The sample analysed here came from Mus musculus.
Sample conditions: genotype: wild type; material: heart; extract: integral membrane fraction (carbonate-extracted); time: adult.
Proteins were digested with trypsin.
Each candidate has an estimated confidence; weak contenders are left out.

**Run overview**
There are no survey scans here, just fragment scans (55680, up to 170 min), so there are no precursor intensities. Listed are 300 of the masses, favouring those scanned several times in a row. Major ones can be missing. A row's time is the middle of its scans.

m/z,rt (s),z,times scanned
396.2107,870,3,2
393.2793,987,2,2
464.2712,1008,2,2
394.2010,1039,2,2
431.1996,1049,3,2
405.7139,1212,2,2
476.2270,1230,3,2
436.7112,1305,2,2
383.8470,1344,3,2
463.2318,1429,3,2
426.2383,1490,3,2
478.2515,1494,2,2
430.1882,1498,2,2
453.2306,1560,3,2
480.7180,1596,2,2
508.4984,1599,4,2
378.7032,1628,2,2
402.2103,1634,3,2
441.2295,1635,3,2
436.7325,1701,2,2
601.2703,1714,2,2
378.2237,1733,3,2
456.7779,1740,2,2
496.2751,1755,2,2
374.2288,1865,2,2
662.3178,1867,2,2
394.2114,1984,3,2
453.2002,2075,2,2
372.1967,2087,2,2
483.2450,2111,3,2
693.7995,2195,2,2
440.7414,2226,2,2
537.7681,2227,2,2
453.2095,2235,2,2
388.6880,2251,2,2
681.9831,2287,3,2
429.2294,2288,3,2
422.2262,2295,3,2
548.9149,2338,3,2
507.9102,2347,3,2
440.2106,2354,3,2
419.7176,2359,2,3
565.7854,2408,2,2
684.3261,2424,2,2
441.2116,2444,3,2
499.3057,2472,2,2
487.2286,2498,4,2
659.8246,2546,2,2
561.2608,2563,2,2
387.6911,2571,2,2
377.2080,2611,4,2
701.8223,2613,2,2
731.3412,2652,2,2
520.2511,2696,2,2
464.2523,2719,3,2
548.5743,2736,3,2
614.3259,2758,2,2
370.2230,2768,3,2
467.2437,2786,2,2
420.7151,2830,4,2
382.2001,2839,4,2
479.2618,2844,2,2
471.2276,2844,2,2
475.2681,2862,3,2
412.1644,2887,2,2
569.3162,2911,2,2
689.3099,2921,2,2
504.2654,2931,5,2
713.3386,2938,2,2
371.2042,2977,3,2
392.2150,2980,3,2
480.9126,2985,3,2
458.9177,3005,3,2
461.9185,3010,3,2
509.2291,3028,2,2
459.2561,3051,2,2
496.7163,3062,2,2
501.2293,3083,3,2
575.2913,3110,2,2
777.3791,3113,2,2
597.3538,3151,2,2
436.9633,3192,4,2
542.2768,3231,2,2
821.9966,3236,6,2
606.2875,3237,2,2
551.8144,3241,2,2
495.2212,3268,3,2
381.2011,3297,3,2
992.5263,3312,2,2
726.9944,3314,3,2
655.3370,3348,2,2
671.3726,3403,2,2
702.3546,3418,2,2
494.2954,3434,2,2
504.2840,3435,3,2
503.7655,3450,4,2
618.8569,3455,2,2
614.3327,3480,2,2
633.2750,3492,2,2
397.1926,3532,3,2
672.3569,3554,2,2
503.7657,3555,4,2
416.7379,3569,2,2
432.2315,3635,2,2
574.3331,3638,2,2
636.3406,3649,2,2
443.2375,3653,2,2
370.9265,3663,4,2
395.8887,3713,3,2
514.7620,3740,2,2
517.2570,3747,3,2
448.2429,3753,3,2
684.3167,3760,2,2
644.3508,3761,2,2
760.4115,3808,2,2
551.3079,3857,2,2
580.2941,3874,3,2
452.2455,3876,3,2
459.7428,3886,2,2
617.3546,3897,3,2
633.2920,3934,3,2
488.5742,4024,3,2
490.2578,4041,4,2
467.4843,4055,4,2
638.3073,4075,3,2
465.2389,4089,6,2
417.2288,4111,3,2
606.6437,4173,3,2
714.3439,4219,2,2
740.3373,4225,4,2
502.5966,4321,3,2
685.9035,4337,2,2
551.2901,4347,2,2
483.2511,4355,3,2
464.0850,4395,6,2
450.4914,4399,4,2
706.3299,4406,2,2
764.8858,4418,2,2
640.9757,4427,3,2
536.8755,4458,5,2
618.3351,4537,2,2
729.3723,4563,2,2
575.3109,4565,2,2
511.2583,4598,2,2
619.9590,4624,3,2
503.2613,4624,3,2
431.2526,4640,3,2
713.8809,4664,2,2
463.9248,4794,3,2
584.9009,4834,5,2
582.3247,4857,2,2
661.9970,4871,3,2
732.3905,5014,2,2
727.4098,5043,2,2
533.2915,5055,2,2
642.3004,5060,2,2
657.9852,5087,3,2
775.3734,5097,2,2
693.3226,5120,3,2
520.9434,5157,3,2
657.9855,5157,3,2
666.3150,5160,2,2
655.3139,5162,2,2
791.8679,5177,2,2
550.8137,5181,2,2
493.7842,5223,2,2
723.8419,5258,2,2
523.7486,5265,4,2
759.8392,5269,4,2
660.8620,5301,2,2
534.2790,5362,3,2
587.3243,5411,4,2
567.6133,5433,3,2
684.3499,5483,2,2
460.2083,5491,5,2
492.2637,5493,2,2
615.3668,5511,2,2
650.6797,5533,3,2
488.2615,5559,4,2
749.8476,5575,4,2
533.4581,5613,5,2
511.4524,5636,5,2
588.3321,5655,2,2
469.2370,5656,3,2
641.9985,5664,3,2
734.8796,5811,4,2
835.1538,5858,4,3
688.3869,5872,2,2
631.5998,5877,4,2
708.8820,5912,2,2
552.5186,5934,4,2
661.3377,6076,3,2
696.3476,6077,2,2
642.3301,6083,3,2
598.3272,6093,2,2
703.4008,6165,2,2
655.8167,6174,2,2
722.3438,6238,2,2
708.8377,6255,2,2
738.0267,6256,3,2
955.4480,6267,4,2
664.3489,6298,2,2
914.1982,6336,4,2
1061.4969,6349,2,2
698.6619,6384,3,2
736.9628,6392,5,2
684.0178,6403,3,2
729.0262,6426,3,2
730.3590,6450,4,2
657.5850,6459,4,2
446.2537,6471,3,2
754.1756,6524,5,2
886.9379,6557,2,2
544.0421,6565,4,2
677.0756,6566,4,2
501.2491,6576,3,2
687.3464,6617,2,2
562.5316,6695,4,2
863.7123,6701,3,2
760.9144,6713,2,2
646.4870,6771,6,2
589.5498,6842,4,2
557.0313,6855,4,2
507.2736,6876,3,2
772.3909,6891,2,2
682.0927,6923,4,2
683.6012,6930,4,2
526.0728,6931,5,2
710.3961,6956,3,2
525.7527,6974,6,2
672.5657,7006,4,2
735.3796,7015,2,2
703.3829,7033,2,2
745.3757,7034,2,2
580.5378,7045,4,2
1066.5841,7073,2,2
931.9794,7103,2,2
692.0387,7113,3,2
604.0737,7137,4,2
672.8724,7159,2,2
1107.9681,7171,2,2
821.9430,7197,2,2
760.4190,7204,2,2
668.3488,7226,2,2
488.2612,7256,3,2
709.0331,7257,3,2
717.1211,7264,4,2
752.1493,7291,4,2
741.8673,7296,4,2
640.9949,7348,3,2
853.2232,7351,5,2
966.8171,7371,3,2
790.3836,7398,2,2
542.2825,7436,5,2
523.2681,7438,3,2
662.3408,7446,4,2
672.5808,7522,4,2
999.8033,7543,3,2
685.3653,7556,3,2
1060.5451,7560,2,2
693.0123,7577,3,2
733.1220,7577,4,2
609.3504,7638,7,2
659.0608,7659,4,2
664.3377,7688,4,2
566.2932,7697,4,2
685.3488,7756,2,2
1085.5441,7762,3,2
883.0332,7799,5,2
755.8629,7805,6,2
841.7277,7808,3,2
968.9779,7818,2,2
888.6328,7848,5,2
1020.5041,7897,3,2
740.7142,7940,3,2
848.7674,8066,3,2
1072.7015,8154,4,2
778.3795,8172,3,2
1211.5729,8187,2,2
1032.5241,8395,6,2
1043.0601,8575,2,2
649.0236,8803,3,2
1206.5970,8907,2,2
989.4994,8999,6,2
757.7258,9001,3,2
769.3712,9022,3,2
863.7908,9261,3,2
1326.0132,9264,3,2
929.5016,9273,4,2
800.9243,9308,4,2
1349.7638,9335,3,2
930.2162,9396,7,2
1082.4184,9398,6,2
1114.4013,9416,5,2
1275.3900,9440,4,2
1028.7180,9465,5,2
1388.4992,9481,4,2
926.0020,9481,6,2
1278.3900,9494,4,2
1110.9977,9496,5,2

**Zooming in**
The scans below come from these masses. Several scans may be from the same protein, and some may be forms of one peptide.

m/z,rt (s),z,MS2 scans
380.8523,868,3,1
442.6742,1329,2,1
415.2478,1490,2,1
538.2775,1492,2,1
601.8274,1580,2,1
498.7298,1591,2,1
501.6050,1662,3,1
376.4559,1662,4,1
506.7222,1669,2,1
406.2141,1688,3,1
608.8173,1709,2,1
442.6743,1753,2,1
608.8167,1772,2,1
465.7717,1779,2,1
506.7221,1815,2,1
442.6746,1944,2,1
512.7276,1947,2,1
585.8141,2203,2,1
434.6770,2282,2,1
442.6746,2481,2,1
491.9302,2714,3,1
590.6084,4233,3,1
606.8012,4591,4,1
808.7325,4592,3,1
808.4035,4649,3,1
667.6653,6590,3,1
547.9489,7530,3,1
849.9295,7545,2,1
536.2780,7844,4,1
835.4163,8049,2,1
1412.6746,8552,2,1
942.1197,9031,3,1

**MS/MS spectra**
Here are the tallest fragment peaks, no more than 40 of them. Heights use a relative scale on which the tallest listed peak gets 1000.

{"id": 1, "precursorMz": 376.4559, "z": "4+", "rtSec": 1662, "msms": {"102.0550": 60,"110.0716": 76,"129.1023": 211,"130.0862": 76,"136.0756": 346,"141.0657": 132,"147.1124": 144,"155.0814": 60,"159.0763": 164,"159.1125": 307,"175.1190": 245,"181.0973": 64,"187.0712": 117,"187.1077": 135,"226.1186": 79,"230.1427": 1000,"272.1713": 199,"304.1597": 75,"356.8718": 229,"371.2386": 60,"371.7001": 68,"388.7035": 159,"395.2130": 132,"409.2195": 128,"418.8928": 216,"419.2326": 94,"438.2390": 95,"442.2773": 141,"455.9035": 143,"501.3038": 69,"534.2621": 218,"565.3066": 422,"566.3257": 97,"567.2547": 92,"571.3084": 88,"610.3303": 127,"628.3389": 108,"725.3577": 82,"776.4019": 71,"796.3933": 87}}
Peptide: TRLAADVGK[Carbamidomethyl]GSSQR - about even
From: ADP/ATP translocase 1 (Slc25a4, P48962), if the peptide is right
Peak annotations: 175.1190: y1, 534.2621: y5, 776.4019: y7, 388.7035: y7++, 438.2390: y8++, 371.2386: b3, 442.2773: b4, 628.3389: b6, 610.3303: b6-H2O

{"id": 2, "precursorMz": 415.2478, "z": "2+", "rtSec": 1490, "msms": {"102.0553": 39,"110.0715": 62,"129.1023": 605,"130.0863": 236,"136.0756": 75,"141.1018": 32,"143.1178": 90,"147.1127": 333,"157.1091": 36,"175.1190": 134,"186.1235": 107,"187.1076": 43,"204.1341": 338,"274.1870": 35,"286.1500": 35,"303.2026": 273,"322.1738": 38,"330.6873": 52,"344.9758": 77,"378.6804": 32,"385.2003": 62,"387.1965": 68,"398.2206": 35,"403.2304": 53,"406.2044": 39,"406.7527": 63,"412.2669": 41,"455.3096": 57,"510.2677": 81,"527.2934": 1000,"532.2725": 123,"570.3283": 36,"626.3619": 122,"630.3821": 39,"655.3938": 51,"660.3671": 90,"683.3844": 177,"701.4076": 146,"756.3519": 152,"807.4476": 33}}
Peptide: RLAADVGK - almost certain
From: ADP/ATP translocase 1 (Slc25a4, P48962) (or a close relative)
Peak annotations: 147.1127: y1, 204.1341: y2, 303.2026: y3, 412.2669: b4, 527.2934: b5, 626.3619: b6, 683.3844: b7, 129.1023: y1-H2O, 130.0863: y1-NH3, 186.1235: y2-H2O, 187.1076: y2-NH3, 510.2677: b5-NH3

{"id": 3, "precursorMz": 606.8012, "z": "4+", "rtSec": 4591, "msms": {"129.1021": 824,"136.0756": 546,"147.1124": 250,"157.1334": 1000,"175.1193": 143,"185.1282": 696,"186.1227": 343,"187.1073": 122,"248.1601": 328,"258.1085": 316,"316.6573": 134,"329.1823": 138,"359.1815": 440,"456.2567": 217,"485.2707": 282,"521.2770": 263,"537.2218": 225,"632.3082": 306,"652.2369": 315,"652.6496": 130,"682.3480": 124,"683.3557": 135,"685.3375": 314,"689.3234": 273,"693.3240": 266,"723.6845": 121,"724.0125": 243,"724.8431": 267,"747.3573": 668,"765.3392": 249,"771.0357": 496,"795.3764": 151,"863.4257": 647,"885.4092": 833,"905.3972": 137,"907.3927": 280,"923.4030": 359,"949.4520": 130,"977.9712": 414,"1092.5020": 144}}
Peptide: LAADVGKGSSQREFN[Deamidated]GLGDC[Carbamidomethyl]LTK - highly likely
From: ADP/ATP translocase 1 (Slc25a4, P48962)
Peak annotations: 147.1124: y1, 248.1601: y2, 521.2770: y4, 693.3240: y6, 863.4257: y8, 885.4092: y16++, 949.4520: y17++, 977.9712: y18++, 685.3375: y19+++, 723.6845: y20+++, 747.3573: y21+++, 771.0357: y22+++, 185.1282: b2, 129.1021: y1-H2O, 157.1334: a2, 186.1227: internal-GK, 258.1085: internal-AAD, 724.0125: y20+++ iso1

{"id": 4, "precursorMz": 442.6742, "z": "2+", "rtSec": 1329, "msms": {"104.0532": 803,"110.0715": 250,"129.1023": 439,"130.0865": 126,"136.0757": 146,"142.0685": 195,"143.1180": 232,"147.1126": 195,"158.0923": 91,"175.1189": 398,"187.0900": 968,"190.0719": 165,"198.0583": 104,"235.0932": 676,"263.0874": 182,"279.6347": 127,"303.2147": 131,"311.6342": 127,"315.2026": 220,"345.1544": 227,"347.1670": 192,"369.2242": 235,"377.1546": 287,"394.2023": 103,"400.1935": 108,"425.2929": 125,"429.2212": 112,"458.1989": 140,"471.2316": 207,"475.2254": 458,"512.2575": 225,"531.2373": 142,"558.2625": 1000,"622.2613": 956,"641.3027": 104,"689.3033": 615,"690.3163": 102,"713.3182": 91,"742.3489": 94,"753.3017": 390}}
Peptide: MMM[Oxidation]QS[Formyl]GR - highly likely
From: ADP/ATP translocase 1 (Slc25a4, P48962) (or a close relative)
Peak annotations: 175.1189: y1, 347.1670: y3, 475.2254: y4, 622.2613: y5, 311.6342: y5++, 753.3017: y6, 377.1546: y6++, 263.0874: b2, 158.0923: y1-NH3, 458.1989: y4-NH3, 558.2625: y5-CH4SO, 279.6347: y5-CH4SO++, 689.3033: y6-CH4SO, 345.1544: y6-CH4SO++, 235.0932: a2, 104.0532: immonium M

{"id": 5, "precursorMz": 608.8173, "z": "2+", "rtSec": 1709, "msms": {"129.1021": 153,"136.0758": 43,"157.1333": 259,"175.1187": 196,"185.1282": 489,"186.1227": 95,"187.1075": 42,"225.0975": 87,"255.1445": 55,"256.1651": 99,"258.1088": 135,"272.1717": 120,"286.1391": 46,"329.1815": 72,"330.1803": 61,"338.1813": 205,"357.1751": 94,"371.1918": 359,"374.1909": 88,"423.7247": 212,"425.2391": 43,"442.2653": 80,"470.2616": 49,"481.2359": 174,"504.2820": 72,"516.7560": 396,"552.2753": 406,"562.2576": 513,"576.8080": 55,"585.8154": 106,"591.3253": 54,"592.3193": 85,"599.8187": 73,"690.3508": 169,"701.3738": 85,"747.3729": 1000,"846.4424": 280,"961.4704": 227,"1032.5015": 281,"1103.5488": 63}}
Peptide: LAADVGKGSS[Formyl]QR - about even or LAADVGKGS[Formyl]SQR - about even
From: ADP/ATP translocase 1 (Slc25a4, P48962)
Peak annotations under the best match: 175.1187: y1, 562.2576: y5, 690.3508: y6, 747.3729: y7, 374.1909: y7++, 846.4424: y8, 423.7247: y8++, 961.4704: y9, 481.2359: y9++, 1032.5015: y10, 516.7560: y10++, 1103.5488: y11, 552.2753: y11++, 185.1282: b2, 256.1651: b3, 371.1918: b4, 470.2616: b5, 157.1333: a2, 442.2653: a5, 186.1227: internal-GK, 258.1088: internal-AAD, 286.1391: internal-ADV, 357.1751: internal-AADV

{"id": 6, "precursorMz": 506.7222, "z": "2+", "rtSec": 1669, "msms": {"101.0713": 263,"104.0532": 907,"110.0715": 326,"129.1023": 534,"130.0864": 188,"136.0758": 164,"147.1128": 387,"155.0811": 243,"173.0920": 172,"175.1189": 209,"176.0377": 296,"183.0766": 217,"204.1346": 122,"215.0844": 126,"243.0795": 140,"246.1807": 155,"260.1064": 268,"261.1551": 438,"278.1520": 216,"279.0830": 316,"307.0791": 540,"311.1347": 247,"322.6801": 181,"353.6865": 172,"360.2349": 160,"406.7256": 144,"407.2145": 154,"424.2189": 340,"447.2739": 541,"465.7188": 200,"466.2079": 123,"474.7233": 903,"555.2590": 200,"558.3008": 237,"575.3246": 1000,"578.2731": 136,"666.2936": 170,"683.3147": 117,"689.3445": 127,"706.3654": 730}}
Peptide: [Formyl]-M[Oxidation]MMQSGRK - about even or [Formyl]-MM[Oxidation]MQSGRK - less likely
From: ADP/ATP translocase 1 (Slc25a4, P48962) (or a close relative)
Peak annotations under the best match: 147.1128: y1, 360.2349: y3, 575.3246: y5, 706.3654: y6, 353.6865: y6++, 176.0377: b1, 307.0791: b2, 129.1023: y1-H2O, 130.0864: y1-NH3, 558.3008: y5-NH3, 689.3445: y6-NH3, 243.0795: b2-CH4SO, 279.0830: a2, 474.7233: prec-CH4SO++, 260.1064: internal-MQ, 101.0713: immonium Q, 104.0532: immonium M

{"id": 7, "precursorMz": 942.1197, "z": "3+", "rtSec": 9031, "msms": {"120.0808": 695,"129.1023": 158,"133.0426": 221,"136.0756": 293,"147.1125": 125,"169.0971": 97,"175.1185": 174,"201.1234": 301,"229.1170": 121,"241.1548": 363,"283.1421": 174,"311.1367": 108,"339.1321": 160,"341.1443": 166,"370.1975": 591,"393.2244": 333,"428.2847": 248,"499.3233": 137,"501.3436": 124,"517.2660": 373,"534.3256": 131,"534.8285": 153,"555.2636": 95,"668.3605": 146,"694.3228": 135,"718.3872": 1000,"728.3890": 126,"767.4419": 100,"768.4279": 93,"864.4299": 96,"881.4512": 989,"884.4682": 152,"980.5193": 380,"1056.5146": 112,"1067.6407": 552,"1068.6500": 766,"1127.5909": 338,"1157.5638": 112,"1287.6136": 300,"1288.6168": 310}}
Peptide: not identified

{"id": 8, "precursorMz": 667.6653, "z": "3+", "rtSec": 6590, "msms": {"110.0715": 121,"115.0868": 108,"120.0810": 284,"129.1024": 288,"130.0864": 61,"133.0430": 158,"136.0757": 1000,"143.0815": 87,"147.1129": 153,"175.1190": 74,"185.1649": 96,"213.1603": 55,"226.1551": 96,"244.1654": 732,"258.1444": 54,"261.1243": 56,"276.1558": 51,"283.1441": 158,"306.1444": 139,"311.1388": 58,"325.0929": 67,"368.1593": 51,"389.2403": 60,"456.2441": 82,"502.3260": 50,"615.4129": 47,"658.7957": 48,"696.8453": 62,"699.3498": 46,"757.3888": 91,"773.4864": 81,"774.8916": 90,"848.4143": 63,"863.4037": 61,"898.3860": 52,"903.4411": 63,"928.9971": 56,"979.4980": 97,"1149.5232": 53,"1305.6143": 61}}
Peptide: AAYFGVYDTAK[Carbamidomethyl]GMLPDPK - less likely
From: ADP/ATP translocase 1 (Slc25a4, P48962), if the peptide is right
Peak annotations: 147.1129: y1, 244.1654: y2, 456.2441: y4, 757.3888: y7, 696.8453: y12++, 774.8916: y14++, 143.0815: b2, 306.1444: b3, 129.1024: y1-H2O, 130.0864: y1-NH3, 226.1551: y2-H2O, 115.0868: a2, 283.1441: internal-YF-CO, 311.1388: internal-YF, 368.1593: internal-YFG, 120.0810: immonium F, 136.0757: immonium Y

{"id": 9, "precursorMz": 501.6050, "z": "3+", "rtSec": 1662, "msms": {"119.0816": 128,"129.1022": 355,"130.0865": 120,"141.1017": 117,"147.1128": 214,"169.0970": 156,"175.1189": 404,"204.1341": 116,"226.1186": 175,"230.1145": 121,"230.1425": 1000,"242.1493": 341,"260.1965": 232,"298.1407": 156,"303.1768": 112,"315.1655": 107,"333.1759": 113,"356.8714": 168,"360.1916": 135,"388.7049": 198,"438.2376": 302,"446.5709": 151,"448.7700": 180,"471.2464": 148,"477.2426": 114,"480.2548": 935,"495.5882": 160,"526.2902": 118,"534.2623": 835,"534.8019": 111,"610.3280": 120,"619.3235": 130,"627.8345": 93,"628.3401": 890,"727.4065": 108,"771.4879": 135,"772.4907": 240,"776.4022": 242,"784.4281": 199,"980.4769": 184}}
Peptide: TRLAADVGK[Carbamidomethyl]GSSQR - highly likely
From: ADP/ATP translocase 1 (Slc25a4, P48962)
Peak annotations: 175.1189: y1, 303.1768: y2, 477.2426: y4, 534.2623: y5, 360.1916: y6++, 776.4022: y7, 388.7049: y7++, 438.2376: y8++, 628.3401: b6, 727.4065: b7, 784.4281: b8, 610.3280: b6-H2O

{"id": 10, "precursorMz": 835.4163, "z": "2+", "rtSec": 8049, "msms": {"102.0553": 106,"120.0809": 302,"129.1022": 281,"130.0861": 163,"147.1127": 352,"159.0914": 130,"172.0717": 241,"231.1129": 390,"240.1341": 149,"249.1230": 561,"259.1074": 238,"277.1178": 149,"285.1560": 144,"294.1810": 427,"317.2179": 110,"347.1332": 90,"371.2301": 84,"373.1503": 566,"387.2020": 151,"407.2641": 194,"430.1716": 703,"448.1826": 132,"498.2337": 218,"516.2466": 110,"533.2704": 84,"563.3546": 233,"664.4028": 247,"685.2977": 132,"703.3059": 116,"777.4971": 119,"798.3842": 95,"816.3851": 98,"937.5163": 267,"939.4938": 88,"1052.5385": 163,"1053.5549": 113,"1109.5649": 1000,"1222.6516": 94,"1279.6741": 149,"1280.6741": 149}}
Peptide: EFNGLGDC[Carbamidomethyl]LTK[Formyl]IFK - highly likely
From: ADP/ATP translocase 1 (Slc25a4, P48962)
Peak annotations: 147.1127: y1, 294.1810: y2, 407.2641: y3, 563.3546: y4, 664.4028: y5, 937.5163: y7, 1052.5385: y8, 1109.5649: y9, 1222.6516: y10, 1279.6741: y11, 277.1178: b2, 448.1826: b4, 129.1022: y1-H2O, 130.0861: y1-NH3, 259.1074: b2-H2O, 373.1503: b3-H2O, 430.1716: b4-H2O, 102.0553: a1, 249.1230: a2, 172.0717: internal-NG, 285.1560: internal-NGL, 371.2301: internal-LTK[Formyl], 120.0809: immonium F, 1280.6741: y11 iso1

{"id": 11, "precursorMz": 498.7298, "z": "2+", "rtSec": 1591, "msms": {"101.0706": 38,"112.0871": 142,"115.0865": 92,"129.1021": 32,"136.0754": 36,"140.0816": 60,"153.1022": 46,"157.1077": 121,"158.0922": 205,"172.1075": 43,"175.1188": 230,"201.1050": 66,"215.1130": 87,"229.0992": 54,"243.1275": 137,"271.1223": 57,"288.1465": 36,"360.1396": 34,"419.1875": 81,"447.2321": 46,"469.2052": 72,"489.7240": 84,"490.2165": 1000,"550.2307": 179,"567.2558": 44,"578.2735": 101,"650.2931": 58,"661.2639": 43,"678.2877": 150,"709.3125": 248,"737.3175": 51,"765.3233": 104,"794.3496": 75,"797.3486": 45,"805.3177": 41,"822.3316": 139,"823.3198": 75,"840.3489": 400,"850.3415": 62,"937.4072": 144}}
Peptide: RMMMQSGR - almost certain
From: ADP/ATP translocase 1 (Slc25a4, P48962) (or a close relative)
Peak annotations: 175.1188: y1, 447.2321: y4, 578.2735: y5, 709.3125: y6, 840.3489: y7, 288.1465: b2, 419.1875: b3, 550.2307: b4, 678.2877: b5, 765.3233: b6, 822.3316: b7, 157.1077: y1-H2O, 158.0922: y1-NH3, 215.1130: y2-NH3, 823.3198: y7-NH3, 271.1223: b2-NH3, 661.2639: b5-NH3, 805.3177: b7-NH3, 650.2931: a5, 794.3496: a7, 489.7240: prec-H2O++, 490.2165: prec-NH3++, 101.0706: immonium Q, 112.0871: immonium R-NH3

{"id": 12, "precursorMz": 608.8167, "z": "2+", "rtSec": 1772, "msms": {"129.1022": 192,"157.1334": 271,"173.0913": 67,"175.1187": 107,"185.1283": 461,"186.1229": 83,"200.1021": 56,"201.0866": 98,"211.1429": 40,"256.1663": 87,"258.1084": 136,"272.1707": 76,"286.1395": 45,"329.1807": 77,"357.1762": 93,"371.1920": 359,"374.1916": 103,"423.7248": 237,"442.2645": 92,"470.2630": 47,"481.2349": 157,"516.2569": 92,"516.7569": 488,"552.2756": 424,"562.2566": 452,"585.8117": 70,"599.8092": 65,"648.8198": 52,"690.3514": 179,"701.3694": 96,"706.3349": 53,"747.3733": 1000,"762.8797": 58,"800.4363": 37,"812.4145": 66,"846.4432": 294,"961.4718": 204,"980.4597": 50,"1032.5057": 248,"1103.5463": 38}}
Peptide: LAADVGKGS[Formyl]SQR - about even or LAADVGKGSS[Formyl]QR - about even
From: ADP/ATP translocase 1 (Slc25a4, P48962)
Peak annotations under the best match: 175.1187: y1, 562.2566: y5, 690.3514: y6, 747.3733: y7, 374.1916: y7++, 846.4432: y8, 423.7248: y8++, 961.4718: y9, 481.2349: y9++, 1032.5057: y10, 516.7569: y10++, 1103.5463: y11, 552.2756: y11++, 185.1283: b2, 256.1663: b3, 371.1920: b4, 470.2630: b5, 157.1334: a2, 442.2645: a5, 599.8092: prec-H2O++, 186.1229: internal-GK, 258.1084: internal-AAD, 286.1395: internal-ADV, 357.1762: internal-AADV

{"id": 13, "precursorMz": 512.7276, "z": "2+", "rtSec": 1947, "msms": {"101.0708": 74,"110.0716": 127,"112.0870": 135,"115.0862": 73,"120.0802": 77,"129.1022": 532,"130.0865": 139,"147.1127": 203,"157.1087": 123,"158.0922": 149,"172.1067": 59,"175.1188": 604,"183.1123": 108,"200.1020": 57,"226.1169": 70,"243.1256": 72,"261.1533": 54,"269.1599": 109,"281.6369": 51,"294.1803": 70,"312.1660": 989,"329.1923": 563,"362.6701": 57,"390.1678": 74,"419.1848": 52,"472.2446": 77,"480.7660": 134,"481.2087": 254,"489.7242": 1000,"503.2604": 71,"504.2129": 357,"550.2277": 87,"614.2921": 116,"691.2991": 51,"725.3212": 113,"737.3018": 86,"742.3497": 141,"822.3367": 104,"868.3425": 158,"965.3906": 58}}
Against scan 11, this peptide measures about 28.00 Da heavier. Shared peaks include scan 11's b3, b4 and y1. Moved by the same mass: that scan's y6 to 737.3018, y7 to 868.3425.
Peptide: RMMMQS[Formyl]GR - highly likely
From: ADP/ATP translocase 1 (Slc25a4, P48962) (or a close relative)
Peak annotations: 175.1188: y1, 737.3018: y6, 868.3425: y7, 419.1848: b3, 550.2277: b4, 157.1087: y1-H2O, 158.0922: y1-NH3, 504.2129: prec-NH3++, 101.0708: immonium Q, 112.0870: immonium R-NH3

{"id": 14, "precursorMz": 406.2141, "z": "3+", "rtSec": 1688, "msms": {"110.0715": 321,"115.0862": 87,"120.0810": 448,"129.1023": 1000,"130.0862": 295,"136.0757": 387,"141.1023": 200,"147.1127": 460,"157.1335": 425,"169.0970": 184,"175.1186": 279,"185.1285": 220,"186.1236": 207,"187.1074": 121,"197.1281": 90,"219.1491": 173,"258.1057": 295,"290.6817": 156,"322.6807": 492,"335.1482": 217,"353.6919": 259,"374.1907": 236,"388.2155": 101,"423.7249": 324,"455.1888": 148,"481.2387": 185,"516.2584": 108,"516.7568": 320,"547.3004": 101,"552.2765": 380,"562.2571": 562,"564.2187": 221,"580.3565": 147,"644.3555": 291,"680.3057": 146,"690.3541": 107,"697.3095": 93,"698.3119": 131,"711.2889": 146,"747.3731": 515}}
Peptide: LAADVGKGS[Formyl]SQR - about even or LAADVGKGSS[Formyl]QR - about even
From: ADP/ATP translocase 1 (Slc25a4, P48962)
Peak annotations under the best match: 175.1186: y1, 562.2571: y5, 690.3541: y6, 747.3731: y7, 374.1907: y7++, 423.7249: y8++, 481.2387: y9++, 516.7568: y10++, 552.2765: y11++, 185.1285: b2, 157.1335: a2

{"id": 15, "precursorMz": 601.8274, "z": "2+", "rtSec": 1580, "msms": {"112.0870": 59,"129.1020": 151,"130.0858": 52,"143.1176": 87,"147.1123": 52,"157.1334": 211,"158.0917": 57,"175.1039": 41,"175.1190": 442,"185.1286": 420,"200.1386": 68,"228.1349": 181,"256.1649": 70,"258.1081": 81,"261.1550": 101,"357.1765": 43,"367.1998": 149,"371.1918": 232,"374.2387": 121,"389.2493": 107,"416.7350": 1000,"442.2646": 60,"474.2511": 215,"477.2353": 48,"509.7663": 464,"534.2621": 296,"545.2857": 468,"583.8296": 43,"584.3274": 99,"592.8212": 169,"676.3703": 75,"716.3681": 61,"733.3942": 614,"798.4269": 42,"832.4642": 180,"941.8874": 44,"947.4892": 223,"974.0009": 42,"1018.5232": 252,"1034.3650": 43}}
Against scan 9, this peptide measures about 300.15 Da lighter. Shared peaks include scan 9's y1, y4 and y5.
Peptide: LAADVGK[Methyl]GSSQR - highly likely
From: ADP/ATP translocase 1 (Slc25a4, P48962)
Peak annotations: 175.1190: y1, 477.2353: y4, 534.2621: y5, 676.3703: y6, 733.3942: y7, 367.1998: y7++, 832.4642: y8, 416.7350: y8++, 947.4892: y9, 474.2511: y9++, 1018.5232: y10, 509.7663: y10++, 545.2857: y11++, 185.1286: b2, 256.1649: b3, 371.1918: b4, 158.0917: y1-NH3, 716.3681: y7-NH3, 157.1334: a2, 592.8212: prec-H2O++, 200.1386: internal-GK[Methyl], 258.1081: internal-AAD, 357.1765: internal-AADV, 112.0870: immonium R-NH3

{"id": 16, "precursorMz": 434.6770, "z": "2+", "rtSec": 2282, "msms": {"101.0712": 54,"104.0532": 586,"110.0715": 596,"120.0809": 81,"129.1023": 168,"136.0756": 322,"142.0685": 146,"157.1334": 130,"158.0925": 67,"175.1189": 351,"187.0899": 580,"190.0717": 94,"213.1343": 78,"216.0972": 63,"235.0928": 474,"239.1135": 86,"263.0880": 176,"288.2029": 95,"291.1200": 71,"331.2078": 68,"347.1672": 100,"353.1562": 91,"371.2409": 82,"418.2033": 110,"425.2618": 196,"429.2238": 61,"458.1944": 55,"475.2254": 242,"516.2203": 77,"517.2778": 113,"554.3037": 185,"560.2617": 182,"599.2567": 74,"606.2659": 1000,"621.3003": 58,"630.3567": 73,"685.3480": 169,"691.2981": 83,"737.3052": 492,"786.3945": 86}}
Compared with scan 4, this peptide measures about 15.99 Da lighter. Recurring here: scan 4's b2, y1, y3 and y4. Moved by the same mass: scan 4's y5 to 606.2659, y6 to 737.3052.
Peptide: MMMQS[Formyl]GR - highly likely
From: ADP/ATP translocase 1 (Slc25a4, P48962) (or a close relative)
Peak annotations: 175.1189: y1, 347.1672: y3, 475.2254: y4, 606.2659: y5, 737.3052: y6, 263.0880: b2, 158.0925: y1-NH3, 458.1944: y4-NH3, 235.0928: a2, 101.0712: immonium Q, 104.0532: immonium M

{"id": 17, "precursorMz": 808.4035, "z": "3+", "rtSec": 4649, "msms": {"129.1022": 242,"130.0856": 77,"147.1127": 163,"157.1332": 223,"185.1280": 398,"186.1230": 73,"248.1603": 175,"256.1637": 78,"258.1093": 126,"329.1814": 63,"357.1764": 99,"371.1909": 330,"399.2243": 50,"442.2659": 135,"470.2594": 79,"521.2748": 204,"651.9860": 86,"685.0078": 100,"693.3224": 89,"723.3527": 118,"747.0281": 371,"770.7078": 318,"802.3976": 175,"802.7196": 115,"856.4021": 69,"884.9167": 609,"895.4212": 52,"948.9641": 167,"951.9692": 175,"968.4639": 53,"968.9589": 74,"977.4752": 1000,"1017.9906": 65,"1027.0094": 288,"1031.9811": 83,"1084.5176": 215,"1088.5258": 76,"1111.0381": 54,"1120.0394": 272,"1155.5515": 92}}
Relative to scan 3, this peptide measures about 0.99 Da lighter. Shared peaks include scan 3's b2, y1, y2, y4 and y6. Shifted by that mass, divided by the ion's charge: that scan's y16++ to 884.9167, y17++ to 948.9641, y20+++ to 723.3527, y21+++ to 747.0281, y22+++ to 770.7078.
Peptide: LAADVGKGSSQREFNGLGDC[Carbamidomethyl]LTK - almost certain
From: ADP/ATP translocase 1 (Slc25a4, P48962)
Peak annotations: 147.1127: y1, 248.1603: y2, 521.2748: y4, 693.3224: y6, 977.4752: y9, 856.4021: y15++, 884.9167: y16++, 948.9641: y17++, 1027.0094: y19++, 1084.5176: y20++, 723.3527: y20+++, 1120.0394: y21++, 747.0281: y21+++, 1155.5515: y22++, 770.7078: y22+++, 185.1280: b2, 256.1637: b3, 371.1909: b4, 470.2594: b5, 951.9692: b19++, 1031.9811: b20++, 1088.5258: b21++, 129.1022: y1-H2O, 130.0856: y1-NH3, 968.4639: y18-H2O++, 968.9589: y18-NH3++, 1111.0381: y21-H2O++, 157.1332: a2, 442.2659: a5, 802.3976: prec-H2O+++, 802.7196: prec-NH3+++, 186.1230: internal-GK, 258.1093: internal-AAD, 357.1764: internal-AADV

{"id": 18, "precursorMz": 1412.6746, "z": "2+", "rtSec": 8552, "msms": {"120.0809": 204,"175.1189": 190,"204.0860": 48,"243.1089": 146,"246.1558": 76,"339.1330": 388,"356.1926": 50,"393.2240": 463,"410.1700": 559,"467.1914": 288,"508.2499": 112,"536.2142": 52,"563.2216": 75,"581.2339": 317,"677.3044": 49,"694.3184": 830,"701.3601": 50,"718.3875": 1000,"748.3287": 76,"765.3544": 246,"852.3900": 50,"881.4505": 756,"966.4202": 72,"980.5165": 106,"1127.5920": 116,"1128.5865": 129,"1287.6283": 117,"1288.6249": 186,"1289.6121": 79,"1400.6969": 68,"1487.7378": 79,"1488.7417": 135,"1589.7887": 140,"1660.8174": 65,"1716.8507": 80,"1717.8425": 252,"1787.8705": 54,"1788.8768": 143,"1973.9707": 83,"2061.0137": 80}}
Peptide: [Formyl]-YFAGNLASGGAAGATSLC[Carbamidomethyl]FVYPLDFAR - highly likely
From: ADP/ATP translocase 1 (Slc25a4, P48962) (or a close relative)
Peak annotations: 175.1189: y1, 246.1558: y2, 393.2240: y3, 508.2499: y4, 718.3875: y6, 881.4505: y7, 980.5165: y8, 1127.5920: y9, 1287.6283: y10, 1400.6969: y11, 1487.7378: y12, 1716.8507: y15, 1787.8705: y16, 339.1330: b2, 410.1700: b3, 467.1914: b4, 581.2339: b5, 694.3184: b6, 765.3544: b7, 852.3900: b8, 701.3601: y6-NH3, 563.2216: b5-H2O, 748.3287: b7-NH3, 243.1089: internal-AGN, 356.1926: internal-AGNL, 120.0809: immonium F, 1128.5865: y9 iso1, 1488.7417: y12 iso1

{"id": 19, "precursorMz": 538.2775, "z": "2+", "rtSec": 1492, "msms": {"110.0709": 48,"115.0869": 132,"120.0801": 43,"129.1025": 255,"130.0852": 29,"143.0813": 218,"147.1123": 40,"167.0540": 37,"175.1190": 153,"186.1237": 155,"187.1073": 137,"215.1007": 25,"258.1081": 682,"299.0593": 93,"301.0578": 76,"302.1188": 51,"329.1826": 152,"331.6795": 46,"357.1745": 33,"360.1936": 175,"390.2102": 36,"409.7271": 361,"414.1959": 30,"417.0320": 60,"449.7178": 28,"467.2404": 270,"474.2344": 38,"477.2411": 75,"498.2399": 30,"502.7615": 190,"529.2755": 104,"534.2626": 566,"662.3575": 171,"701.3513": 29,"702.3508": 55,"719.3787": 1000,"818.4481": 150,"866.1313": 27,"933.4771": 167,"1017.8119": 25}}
Against scan 9, the neutral mass is about 427.25 Da lighter. Shared peaks include scan 9's y1, y4 and y5. Shifted by that mass: that scan's b8 to 357.1745 (b4 here).
Peptide: AADVGKGSSQR - almost certain
From: ADP/ATP translocase 1 (Slc25a4, P48962)
Peak annotations: 175.1190: y1, 390.2102: y3, 477.2411: y4, 534.2626: y5, 662.3575: y6, 331.6795: y6++, 719.3787: y7, 360.1936: y7++, 818.4481: y8, 409.7271: y8++, 933.4771: y9, 467.2404: y9++, 502.7615: y10++, 143.0813: b2, 258.1081: b3, 357.1745: b4, 414.1959: b5, 702.3508: y7-NH3, 115.0869: a2, 329.1826: a4, 529.2755: prec-H2O++, 186.1237: internal-GK, 187.1073: internal-DV-CO, 215.1007: internal-DV

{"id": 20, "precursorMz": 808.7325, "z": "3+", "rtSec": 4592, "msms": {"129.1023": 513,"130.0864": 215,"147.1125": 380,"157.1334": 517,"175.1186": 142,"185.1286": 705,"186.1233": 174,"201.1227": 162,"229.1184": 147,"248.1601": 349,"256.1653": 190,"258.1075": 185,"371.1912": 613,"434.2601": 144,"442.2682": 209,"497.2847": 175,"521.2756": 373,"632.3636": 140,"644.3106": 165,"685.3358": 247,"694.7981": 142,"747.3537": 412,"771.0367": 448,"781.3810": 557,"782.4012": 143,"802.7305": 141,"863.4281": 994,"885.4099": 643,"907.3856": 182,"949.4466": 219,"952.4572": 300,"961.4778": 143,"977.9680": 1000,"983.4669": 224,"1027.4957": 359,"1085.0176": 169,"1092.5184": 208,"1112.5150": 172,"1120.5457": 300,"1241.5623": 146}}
The same neutral mass as scan 3, at another charge and at about the same time. The peaks in common include scan 3's y2, y4, y8, y16++, y17++, y18++, y21+++ and y22+++.
Peptide: LAADVGKGSSQREFN[Deamidated]GLGDC[Carbamidomethyl]LTK - more likely than not
From: ADP/ATP translocase 1 (Slc25a4, P48962), if the peptide is right
Peak annotations: 147.1125: y1, 248.1601: y2, 521.2756: y4, 863.4281: y8, 885.4099: y16++, 949.4466: y17++, 977.9680: y18++, 1027.4957: y19++, 1085.0176: y20++, 1120.5457: y21++, 747.3537: y21+++, 771.0367: y22+++, 185.1286: b2, 256.1653: b3, 371.1912: b4, 781.3810: b15++, 952.4572: b19++, 129.1023: y1-H2O, 130.0864: y1-NH3, 782.4012: b9-NH3, 157.1334: a2, 802.7305: prec-H2O+++, 186.1233: internal-GK, 258.1075: internal-AAD

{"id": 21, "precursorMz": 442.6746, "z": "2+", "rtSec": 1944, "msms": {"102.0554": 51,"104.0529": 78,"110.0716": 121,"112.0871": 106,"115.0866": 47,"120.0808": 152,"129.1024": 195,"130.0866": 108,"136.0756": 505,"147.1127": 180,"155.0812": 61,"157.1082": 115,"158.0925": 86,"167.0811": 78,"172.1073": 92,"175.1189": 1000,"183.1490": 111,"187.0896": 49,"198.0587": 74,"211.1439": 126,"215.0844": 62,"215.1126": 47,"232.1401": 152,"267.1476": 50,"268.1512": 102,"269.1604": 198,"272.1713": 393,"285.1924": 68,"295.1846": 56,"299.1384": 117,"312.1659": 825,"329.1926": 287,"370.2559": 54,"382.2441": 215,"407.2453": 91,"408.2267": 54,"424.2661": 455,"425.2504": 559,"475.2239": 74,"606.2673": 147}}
Relative to scan 16, the neutral mass is about 16.00 Da heavier. Recurring here: that scan's y1, y4 and y5.
Peptide: M[Oxidation]MMQS[Formyl]GR - more likely than not or MM[Oxidation]MQS[Formyl]GR - less likely
From: ADP/ATP translocase 1 (Slc25a4, P48962) (or a close relative)
Peak annotations under the best match: 175.1189: y1, 232.1401: y2, 475.2239: y4, 606.2673: y5, 157.1082: y1-H2O, 158.0925: y1-NH3, 215.1126: y2-NH3, 215.0844: b2-CH4SO, 104.0529: immonium M, 112.0871: immonium R-NH3

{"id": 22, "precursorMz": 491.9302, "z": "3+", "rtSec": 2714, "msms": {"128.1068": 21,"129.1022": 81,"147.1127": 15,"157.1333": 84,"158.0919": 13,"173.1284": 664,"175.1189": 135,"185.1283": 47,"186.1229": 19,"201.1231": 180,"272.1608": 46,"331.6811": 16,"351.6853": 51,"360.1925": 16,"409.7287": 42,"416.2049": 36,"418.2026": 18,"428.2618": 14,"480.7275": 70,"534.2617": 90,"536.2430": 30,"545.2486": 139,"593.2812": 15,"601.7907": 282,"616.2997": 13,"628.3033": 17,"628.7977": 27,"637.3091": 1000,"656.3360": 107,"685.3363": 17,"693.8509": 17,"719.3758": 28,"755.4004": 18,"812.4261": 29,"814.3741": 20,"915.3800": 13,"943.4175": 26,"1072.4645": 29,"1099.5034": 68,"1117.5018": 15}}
Peptide: [Formyl]-TRLAADVGKGSSQR - less likely or T[Formyl]RLAADVGKGSSQR - less likely
From: ADP/ATP translocase 1 (Slc25a4, P48962), if the peptide is right
Peak annotations under the best match: 175.1189: y1, 534.2617: y5, 331.6811: y6++, 719.3758: y7, 360.1925: y7++, 409.7287: y8++, 656.3360: b6, 755.4004: b7, 812.4261: b8, 158.0919: y1-NH3, 351.6853: y7-NH3++

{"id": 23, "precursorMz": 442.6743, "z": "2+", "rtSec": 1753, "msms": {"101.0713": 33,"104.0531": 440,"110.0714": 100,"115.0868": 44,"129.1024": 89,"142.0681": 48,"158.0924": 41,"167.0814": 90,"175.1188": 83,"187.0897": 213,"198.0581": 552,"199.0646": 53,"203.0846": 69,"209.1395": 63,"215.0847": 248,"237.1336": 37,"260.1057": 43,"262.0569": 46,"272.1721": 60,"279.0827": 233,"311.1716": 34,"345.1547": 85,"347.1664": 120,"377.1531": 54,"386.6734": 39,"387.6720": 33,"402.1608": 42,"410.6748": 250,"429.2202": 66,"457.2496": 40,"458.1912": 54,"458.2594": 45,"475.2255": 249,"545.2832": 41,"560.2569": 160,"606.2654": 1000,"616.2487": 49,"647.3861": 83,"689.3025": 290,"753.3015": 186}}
Same precursor as scan 4, but 7 min later. A modification may sit on another residue here, which would move the fragments between the two sites. Shared peaks include scan 4's y1, y3, y4, y6 and y6++.
Peptide: MM[Oxidation]MQS[Formyl]GR - highly likely
From: ADP/ATP translocase 1 (Slc25a4, P48962) (or a close relative)
Peak annotations: 175.1188: y1, 347.1664: y3, 475.2255: y4, 606.2654: y5, 753.3015: y6, 377.1531: y6++, 279.0827: b2, 158.0924: y1-NH3, 689.3025: y6-CH4SO, 345.1547: y6-CH4SO++, 215.0847: b2-CH4SO, 410.6748: prec-CH4SO++, 260.1057: internal-MQ, 101.0713: immonium Q, 104.0531: immonium M

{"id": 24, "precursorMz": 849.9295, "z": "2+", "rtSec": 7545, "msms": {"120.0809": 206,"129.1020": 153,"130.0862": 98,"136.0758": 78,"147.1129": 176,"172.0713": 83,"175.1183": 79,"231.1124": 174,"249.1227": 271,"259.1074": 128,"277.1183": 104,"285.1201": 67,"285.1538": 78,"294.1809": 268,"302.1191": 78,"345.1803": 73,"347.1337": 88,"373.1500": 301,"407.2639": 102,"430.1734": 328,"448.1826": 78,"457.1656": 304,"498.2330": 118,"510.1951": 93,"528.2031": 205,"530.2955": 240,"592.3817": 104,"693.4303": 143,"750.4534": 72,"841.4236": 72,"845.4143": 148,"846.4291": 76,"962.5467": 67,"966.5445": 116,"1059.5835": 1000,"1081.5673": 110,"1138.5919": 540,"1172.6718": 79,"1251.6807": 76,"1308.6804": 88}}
Relative to scan 10, this peptide measures about 29.03 Da heavier. The peaks in common include scan 10's b2, b4, y1, y2 and y3. Shifted by that mass: scan 10's y4 to 592.3817, y5 to 693.4303, y7 to 966.5445, y8 to 1081.5673, y9 to 1138.5919.
Peptide: EFNGLGDC[Carbamidomethyl]LTK[Carbamidomethyl]IFK - highly likely
From: ADP/ATP translocase 1 (Slc25a4, P48962)
Peak annotations: 147.1129: y1, 294.1809: y2, 407.2639: y3, 592.3817: y4, 693.4303: y5, 966.5445: y7, 1081.5673: y8, 1138.5919: y9, 1251.6807: y10, 277.1183: b2, 448.1826: b4, 129.1020: y1-H2O, 130.0862: y1-NH3, 259.1074: b2-H2O, 373.1500: b3-H2O, 430.1734: b4-H2O, 249.1227: a2, 841.4236: prec-NH3++, 172.0713: internal-NG, 285.1538: internal-NGL, 120.0809: immonium F

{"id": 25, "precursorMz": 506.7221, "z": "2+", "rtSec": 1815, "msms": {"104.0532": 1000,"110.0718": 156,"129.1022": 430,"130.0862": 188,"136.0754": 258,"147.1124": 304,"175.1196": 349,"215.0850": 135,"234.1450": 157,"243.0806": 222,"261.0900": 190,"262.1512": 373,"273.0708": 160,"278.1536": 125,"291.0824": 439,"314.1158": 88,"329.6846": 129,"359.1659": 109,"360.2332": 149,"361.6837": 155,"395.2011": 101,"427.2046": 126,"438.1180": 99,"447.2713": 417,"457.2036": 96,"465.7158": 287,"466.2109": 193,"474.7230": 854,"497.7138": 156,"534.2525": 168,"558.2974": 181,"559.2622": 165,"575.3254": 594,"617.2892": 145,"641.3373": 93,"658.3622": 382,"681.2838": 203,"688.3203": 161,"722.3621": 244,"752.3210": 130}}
Peptide: [Formyl]-MMM[Oxidation]QSGRK - highly likely
From: ADP/ATP translocase 1 (Slc25a4, P48962) (or a close relative)
Peak annotations: 147.1124: y1, 360.2332: y3, 447.2713: y4, 575.3254: y5, 722.3621: y6, 361.6837: y6++, 427.2046: y7++, 291.0824: b2, 438.1180: b3, 129.1022: y1-H2O, 130.0862: y1-NH3, 558.2974: y5-NH3, 658.3622: y6-CH4SO, 329.6846: y6-CH4SO++, 273.0708: b2-H2O, 474.7230: prec-CH4SO++, 497.7138: prec-H2O++, 104.0532: immonium M

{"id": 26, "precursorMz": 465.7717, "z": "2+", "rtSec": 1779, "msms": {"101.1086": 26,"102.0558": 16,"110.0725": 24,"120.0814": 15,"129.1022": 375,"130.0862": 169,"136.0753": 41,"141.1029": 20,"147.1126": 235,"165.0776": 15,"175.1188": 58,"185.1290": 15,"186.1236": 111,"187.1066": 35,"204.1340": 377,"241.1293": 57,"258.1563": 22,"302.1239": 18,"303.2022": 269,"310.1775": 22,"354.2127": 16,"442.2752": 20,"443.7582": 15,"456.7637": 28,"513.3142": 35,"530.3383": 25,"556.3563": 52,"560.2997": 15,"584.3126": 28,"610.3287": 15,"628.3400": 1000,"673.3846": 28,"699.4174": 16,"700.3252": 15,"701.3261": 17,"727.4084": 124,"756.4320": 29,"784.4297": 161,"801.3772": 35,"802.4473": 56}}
Relative to scan 2, this peptide measures about 101.05 Da heavier. The peaks in common include scan 2's y1, y2 and y3. Shifted by that mass: scan 2's b4 to 513.3142 (b5 here), b5 to 628.3400 (b6 here), b6 to 727.4084 (b7 here), b7 to 784.4297 (b8 here).
Peptide: TRLAADVGK - almost certain
From: ADP/ATP translocase 1 (Slc25a4, P48962) (or a close relative)
Peak annotations: 147.1126: y1, 204.1340: y2, 303.2022: y3, 560.2997: y6, 673.3846: y7, 258.1563: b2, 442.2752: b4, 513.3142: b5, 628.3400: b6, 727.4084: b7, 784.4297: b8, 129.1022: y1-H2O, 130.0862: y1-NH3, 186.1236: y2-H2O, 187.1066: y2-NH3, 241.1293: b2-NH3, 354.2127: b3-NH3, 610.3287: b6-H2O, 699.4174: a7, 756.4320: a8, 456.7637: prec-H2O++, 185.1290: internal-LA, 101.1086: immonium K

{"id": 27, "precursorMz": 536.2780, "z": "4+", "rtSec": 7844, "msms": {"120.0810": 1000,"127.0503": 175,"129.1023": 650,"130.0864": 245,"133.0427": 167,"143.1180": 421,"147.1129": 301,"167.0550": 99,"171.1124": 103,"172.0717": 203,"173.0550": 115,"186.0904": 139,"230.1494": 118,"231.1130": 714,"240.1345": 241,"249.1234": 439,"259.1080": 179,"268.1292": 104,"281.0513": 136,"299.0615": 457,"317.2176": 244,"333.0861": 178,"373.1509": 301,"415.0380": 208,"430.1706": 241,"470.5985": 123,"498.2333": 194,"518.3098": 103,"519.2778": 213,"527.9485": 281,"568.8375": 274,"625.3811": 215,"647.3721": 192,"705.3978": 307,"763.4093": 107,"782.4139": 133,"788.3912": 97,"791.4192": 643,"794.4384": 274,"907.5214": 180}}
Peptide: EFNGLGDC[Carbamidomethyl]LTKIFKSDGLK - almost certain
From: ADP/ATP translocase 1 (Slc25a4, P48962)
Peak annotations: 147.1129: y1, 317.2176: y3, 519.2778: y5, 647.3721: y6, 794.4384: y7, 907.5214: y8, 518.3098: y9++, 568.8375: y10++, 625.3811: y11++, 705.3978: y12++, 470.5985: y12+++, 791.4192: y14++, 527.9485: y14+++, 129.1023: y1-H2O, 130.0864: y1-NH3, 782.4139: y14-H2O++, 259.1080: b2-H2O, 373.1509: b3-H2O, 430.1706: b4-H2O, 249.1234: a2, 143.1180: internal-GL-CO, 171.1124: internal-GL, 172.0717: internal-NG, 173.0550: internal-GD, 230.1494: internal-TK, 333.0861: internal-GDC[Carbamidomethyl], 120.0810: immonium F, 133.0427: immonium C(cam)

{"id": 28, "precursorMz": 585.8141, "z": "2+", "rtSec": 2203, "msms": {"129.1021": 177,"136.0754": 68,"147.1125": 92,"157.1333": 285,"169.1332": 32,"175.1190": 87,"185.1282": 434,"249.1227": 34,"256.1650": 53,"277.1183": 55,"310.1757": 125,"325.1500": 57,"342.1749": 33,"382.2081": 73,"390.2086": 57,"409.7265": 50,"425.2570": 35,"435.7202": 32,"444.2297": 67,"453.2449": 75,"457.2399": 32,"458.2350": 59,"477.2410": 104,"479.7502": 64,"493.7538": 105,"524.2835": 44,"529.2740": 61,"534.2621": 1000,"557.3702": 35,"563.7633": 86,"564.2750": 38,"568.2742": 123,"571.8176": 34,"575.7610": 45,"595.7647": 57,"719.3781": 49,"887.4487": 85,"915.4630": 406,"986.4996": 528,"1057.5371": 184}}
Relative to scan 15, the neutral mass is about 32.03 Da lighter. The peaks in common include scan 15's b2, b3, y1, y4 and y5. Shifted by that mass, divided by the ion's charge: scan 15's y9 to 915.4630, y9++ to 458.2350, y10 to 986.4996, y10++ to 493.7538, y11++ to 529.2740.
Peptide: LAAD[Dehydrated]VGKGSSQR - highly likely
From: ADP/ATP translocase 1 (Slc25a4, P48962)
Peak annotations: 175.1190: y1, 390.2086: y3, 477.2410: y4, 534.2621: y5, 719.3781: y7, 409.7265: y8++, 915.4630: y9, 458.2350: y9++, 986.4996: y10, 493.7538: y10++, 1057.5371: y11, 529.2740: y11++, 185.1282: b2, 256.1650: b3, 382.2081: b9-H2O++, 157.1333: a2, 325.1500: internal-AD[Dehydrated]VG

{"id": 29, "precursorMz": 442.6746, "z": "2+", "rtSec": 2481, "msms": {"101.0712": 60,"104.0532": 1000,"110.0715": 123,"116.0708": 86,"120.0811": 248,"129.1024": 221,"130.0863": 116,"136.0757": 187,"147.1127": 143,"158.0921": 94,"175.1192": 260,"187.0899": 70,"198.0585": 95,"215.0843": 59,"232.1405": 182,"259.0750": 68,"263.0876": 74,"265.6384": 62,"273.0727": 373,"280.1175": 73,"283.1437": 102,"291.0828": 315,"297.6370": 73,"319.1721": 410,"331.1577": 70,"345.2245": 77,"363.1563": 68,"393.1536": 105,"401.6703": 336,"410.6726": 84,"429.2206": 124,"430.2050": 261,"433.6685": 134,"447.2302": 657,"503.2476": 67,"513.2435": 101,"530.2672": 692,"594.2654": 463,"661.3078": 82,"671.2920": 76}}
Against scan 25, this peptide measures about 128.10 Da lighter. The peaks in common include scan 25's b2. Moved by the same mass, divided by the ion's charge: that scan's y3 to 232.1405 (y2 here), y4 to 319.1721 (y3 here), y5 to 447.2302 (y4 here), y6 to 594.2654 (y5 here), y6++ to 297.6370 (y5++ here).
Peptide: [Formyl]-MMM[Oxidation]QSGR - highly likely
From: ADP/ATP translocase 1 (Slc25a4, P48962) (or a close relative)
Peak annotations: 175.1192: y1, 232.1405: y2, 319.1721: y3, 447.2302: y4, 594.2654: y5, 297.6370: y5++, 363.1563: y6++, 291.0828: b2, 158.0921: y1-NH3, 429.2206: y4-H2O, 430.2050: y4-NH3, 530.2672: y5-CH4SO, 265.6384: y5-CH4SO++, 661.3078: y6-CH4SO, 331.1577: y6-CH4SO++, 273.0727: b2-H2O, 263.0876: a2, 410.6726: prec-CH4SO++, 433.6685: prec-H2O++, 101.0712: immonium Q, 104.0532: immonium M

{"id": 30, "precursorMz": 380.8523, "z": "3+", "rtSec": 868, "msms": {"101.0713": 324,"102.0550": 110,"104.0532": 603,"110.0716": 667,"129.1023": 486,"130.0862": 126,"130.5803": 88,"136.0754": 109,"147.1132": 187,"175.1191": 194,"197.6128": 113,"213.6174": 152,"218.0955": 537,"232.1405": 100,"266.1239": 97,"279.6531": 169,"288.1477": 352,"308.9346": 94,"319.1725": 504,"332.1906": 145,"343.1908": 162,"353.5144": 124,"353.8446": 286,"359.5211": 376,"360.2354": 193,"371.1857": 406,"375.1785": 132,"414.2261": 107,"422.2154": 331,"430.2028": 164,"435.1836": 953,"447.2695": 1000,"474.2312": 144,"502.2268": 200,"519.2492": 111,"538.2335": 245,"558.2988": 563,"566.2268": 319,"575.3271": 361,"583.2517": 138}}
Relative to scan 25, the neutral mass is about 128.11 Da heavier. Shared peaks include scan 25's y1, y3, y4 and y5. Shifted by that mass: that scan's b3 to 566.2268 (b4 here).
Peptide: RMM[Oxidation]MQSGRK - highly likely or RM[Oxidation]MMQSGRK - less likely
From: ADP/ATP translocase 1 (Slc25a4, P48962) (or a close relative)
Peak annotations under the best match: 147.1132: y1, 360.2354: y3, 447.2695: y4, 575.3271: y5, 288.1477: b2, 435.1836: b3, 218.0955: b3++, 566.2268: b4, 129.1023: y1-H2O, 130.0862: y1-NH3, 558.2988: y5-NH3, 279.6531: y5-NH3++, 371.1857: b3-CH4SO, 502.2268: b4-CH4SO, 538.2335: a4, 359.5211: prec-CH4SO+++, 375.1785: prec-NH3+++, 101.0713: immonium Q, 104.0532: immonium M

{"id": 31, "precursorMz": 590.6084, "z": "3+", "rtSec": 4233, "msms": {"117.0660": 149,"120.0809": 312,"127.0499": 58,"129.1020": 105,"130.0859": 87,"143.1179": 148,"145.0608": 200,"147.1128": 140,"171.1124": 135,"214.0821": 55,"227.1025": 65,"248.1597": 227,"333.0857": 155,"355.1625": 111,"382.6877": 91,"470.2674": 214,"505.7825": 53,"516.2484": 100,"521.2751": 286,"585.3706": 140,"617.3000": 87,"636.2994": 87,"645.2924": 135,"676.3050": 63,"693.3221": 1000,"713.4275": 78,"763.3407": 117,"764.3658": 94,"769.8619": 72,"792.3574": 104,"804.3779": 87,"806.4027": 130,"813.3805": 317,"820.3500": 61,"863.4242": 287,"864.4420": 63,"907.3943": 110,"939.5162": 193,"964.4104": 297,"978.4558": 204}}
Relative to scan 3, the neutral mass is about 654.37 Da lighter. Shared peaks include scan 3's y1, y2, y4, y6 and y8.
Peptide: GSSQREFN[Deamidated]GLGDC[Carbamidomethyl]LTK - almost certain
From: ADP/ATP translocase 1 (Slc25a4, P48962)
Peak annotations: 147.1128: y1, 248.1597: y2, 521.2751: y4, 636.2994: y5, 693.3221: y6, 806.4027: y7, 863.4242: y8, 978.4558: y9, 769.8619: y13++, 813.3805: y14++, 145.0608: b2, 516.2484: b5, 645.2924: b6, 792.3574: b7, 907.3943: b8, 964.4104: b9, 129.1020: y1-H2O, 130.0859: y1-NH3, 676.3050: y6-NH3, 804.3779: y14-H2O++, 127.0499: b2-H2O, 214.0821: b3-H2O, 117.0660: a2, 617.3000: a6, 764.3658: a7, 143.1179: internal-GL-CO, 171.1124: internal-GL, 333.0857: internal-GDC[Carbamidomethyl], 120.0809: immonium F

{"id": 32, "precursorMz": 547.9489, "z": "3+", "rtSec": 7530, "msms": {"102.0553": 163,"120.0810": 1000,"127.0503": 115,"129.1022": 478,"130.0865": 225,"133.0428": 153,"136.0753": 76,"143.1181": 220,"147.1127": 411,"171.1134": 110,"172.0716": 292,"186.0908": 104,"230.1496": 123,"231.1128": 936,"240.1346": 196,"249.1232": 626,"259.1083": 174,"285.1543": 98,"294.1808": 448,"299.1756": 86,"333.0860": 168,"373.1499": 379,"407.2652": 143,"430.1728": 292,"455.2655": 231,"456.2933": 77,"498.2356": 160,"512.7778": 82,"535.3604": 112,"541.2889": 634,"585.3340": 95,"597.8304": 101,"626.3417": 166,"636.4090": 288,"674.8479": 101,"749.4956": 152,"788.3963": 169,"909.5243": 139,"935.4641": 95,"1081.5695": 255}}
Against scan 24, the neutral mass is about 57.02 Da lighter. The peaks in common include scan 24's y1, y2 and y3. Moved by the same mass: scan 24's y4 to 535.3604, y5 to 636.4090, y7 to 909.5243, y9 to 1081.5695.
Peptide: EFNGLGDC[Carbamidomethyl]LTKIFK - almost certain
From: ADP/ATP translocase 1 (Slc25a4, P48962)
Peak annotations: 147.1127: y1, 294.1808: y2, 407.2652: y3, 535.3604: y4, 636.4090: y5, 749.4956: y6, 909.5243: y7, 455.2655: y7++, 512.7778: y8++, 1081.5695: y9, 541.2889: y9++, 597.8304: y10++, 626.3417: y11++, 129.1022: y1-H2O, 130.0865: y1-NH3, 674.8479: y12-NH3++, 259.1083: b2-H2O, 373.1499: b3-H2O, 430.1728: b4-H2O, 102.0553: a1, 249.1232: a2, 143.1181: internal-GL-CO, 171.1134: internal-GL, 172.0716: internal-NG, 230.1496: internal-TK, 285.1543: internal-NGL, 333.0860: internal-GDC[Carbamidomethyl], 120.0810: immonium F, 133.0428: immonium C(cam)

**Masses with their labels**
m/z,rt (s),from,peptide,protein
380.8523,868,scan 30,RMM[Oxidation]MQSGRK (site uncertain),Slc25a4 (or a close relative)
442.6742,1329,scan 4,MMM[Oxidation]QS[Formyl]GR,Slc25a4 (or a close relative)
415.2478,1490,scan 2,RLAADVGK,Slc25a4 (or a close relative)
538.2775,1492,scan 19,AADVGKGSSQR,Slc25a4
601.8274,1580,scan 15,LAADVGK[Methyl]GSSQR,Slc25a4
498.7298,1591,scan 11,RMMMQSGR,Slc25a4 (or a close relative)
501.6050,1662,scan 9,TRLAADVGK[Carbamidomethyl]GSSQR,Slc25a4
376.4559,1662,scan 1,TRLAADVGK[Carbamidomethyl]GSSQR (only a guess),"Slc25a4, if the peptide is right"
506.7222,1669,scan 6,[Formyl]-M[Oxidation]MMQSGRK (site uncertain),Slc25a4 (or a close relative)
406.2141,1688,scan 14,LAADVGKGS[Formyl]SQR (site uncertain),Slc25a4
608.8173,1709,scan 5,LAADVGKGSS[Formyl]QR (site uncertain),Slc25a4
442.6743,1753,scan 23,MM[Oxidation]MQS[Formyl]GR,Slc25a4 (or a close relative)
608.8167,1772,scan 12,LAADVGKGS[Formyl]SQR (site uncertain),Slc25a4
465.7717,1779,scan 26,TRLAADVGK,Slc25a4 (or a close relative)
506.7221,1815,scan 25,[Formyl]-MMM[Oxidation]QSGRK,Slc25a4 (or a close relative)
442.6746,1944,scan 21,M[Oxidation]MMQS[Formyl]GR (site uncertain),Slc25a4 (or a close relative)
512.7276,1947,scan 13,RMMMQS[Formyl]GR,Slc25a4 (or a close relative)
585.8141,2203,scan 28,LAAD[Dehydrated]VGKGSSQR,Slc25a4
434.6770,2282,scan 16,MMMQS[Formyl]GR,Slc25a4 (or a close relative)
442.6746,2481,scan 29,[Formyl]-MMM[Oxidation]QSGR,Slc25a4 (or a close relative)
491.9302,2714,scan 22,[Formyl]-TRLAADVGKGSSQR (only a guess),"Slc25a4, if the peptide is right"
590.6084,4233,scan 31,GSSQREFN[Deamidated]GLGDC[Carbamidomethyl]LTK,Slc25a4
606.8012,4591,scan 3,LAADVGKGSSQREFN[Deamidated]GLGDC[Carbamidomethyl]LTK,Slc25a4
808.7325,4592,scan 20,LAADVGKGSSQREFN[Deamidated]GLGDC[Carbamidomethyl]LTK (uncertain),"Slc25a4, if the peptide is right"
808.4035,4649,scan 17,LAADVGKGSSQREFNGLGDC[Carbamidomethyl]LTK,Slc25a4
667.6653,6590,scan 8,AAYFGVYDTAK[Carbamidomethyl]GMLPDPK (only a guess),"Slc25a4, if the peptide is right"
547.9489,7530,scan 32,EFNGLGDC[Carbamidomethyl]LTKIFK,Slc25a4
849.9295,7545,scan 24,EFNGLGDC[Carbamidomethyl]LTK[Carbamidomethyl]IFK,Slc25a4
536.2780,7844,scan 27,EFNGLGDC[Carbamidomethyl]LTKIFKSDGLK,Slc25a4
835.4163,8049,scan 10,EFNGLGDC[Carbamidomethyl]LTK[Formyl]IFK,Slc25a4
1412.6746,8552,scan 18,[Formyl]-YFAGNLASGGAAGATSLC[Carbamidomethyl]FVYPLDFAR,Slc25a4 (or a close relative)
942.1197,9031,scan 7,no label,-

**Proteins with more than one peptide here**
- Scans 2, 3, 4, 5, 6, 9, 10, 11, 12, 13, 14, 15, 16, 17, 18, 19, 21, 23, 24, 25, 26, 27, 28, 29, 30, 31 and 32: 14 peptides of ADP/ATP translocase 1 (Slc25a4, P48962). These scans cover residues 112-171 and 237-245 of its 298 residues. 7 of the peptides could also come from a close relative. Scans 1, 8, 20 and 22 may belong here too.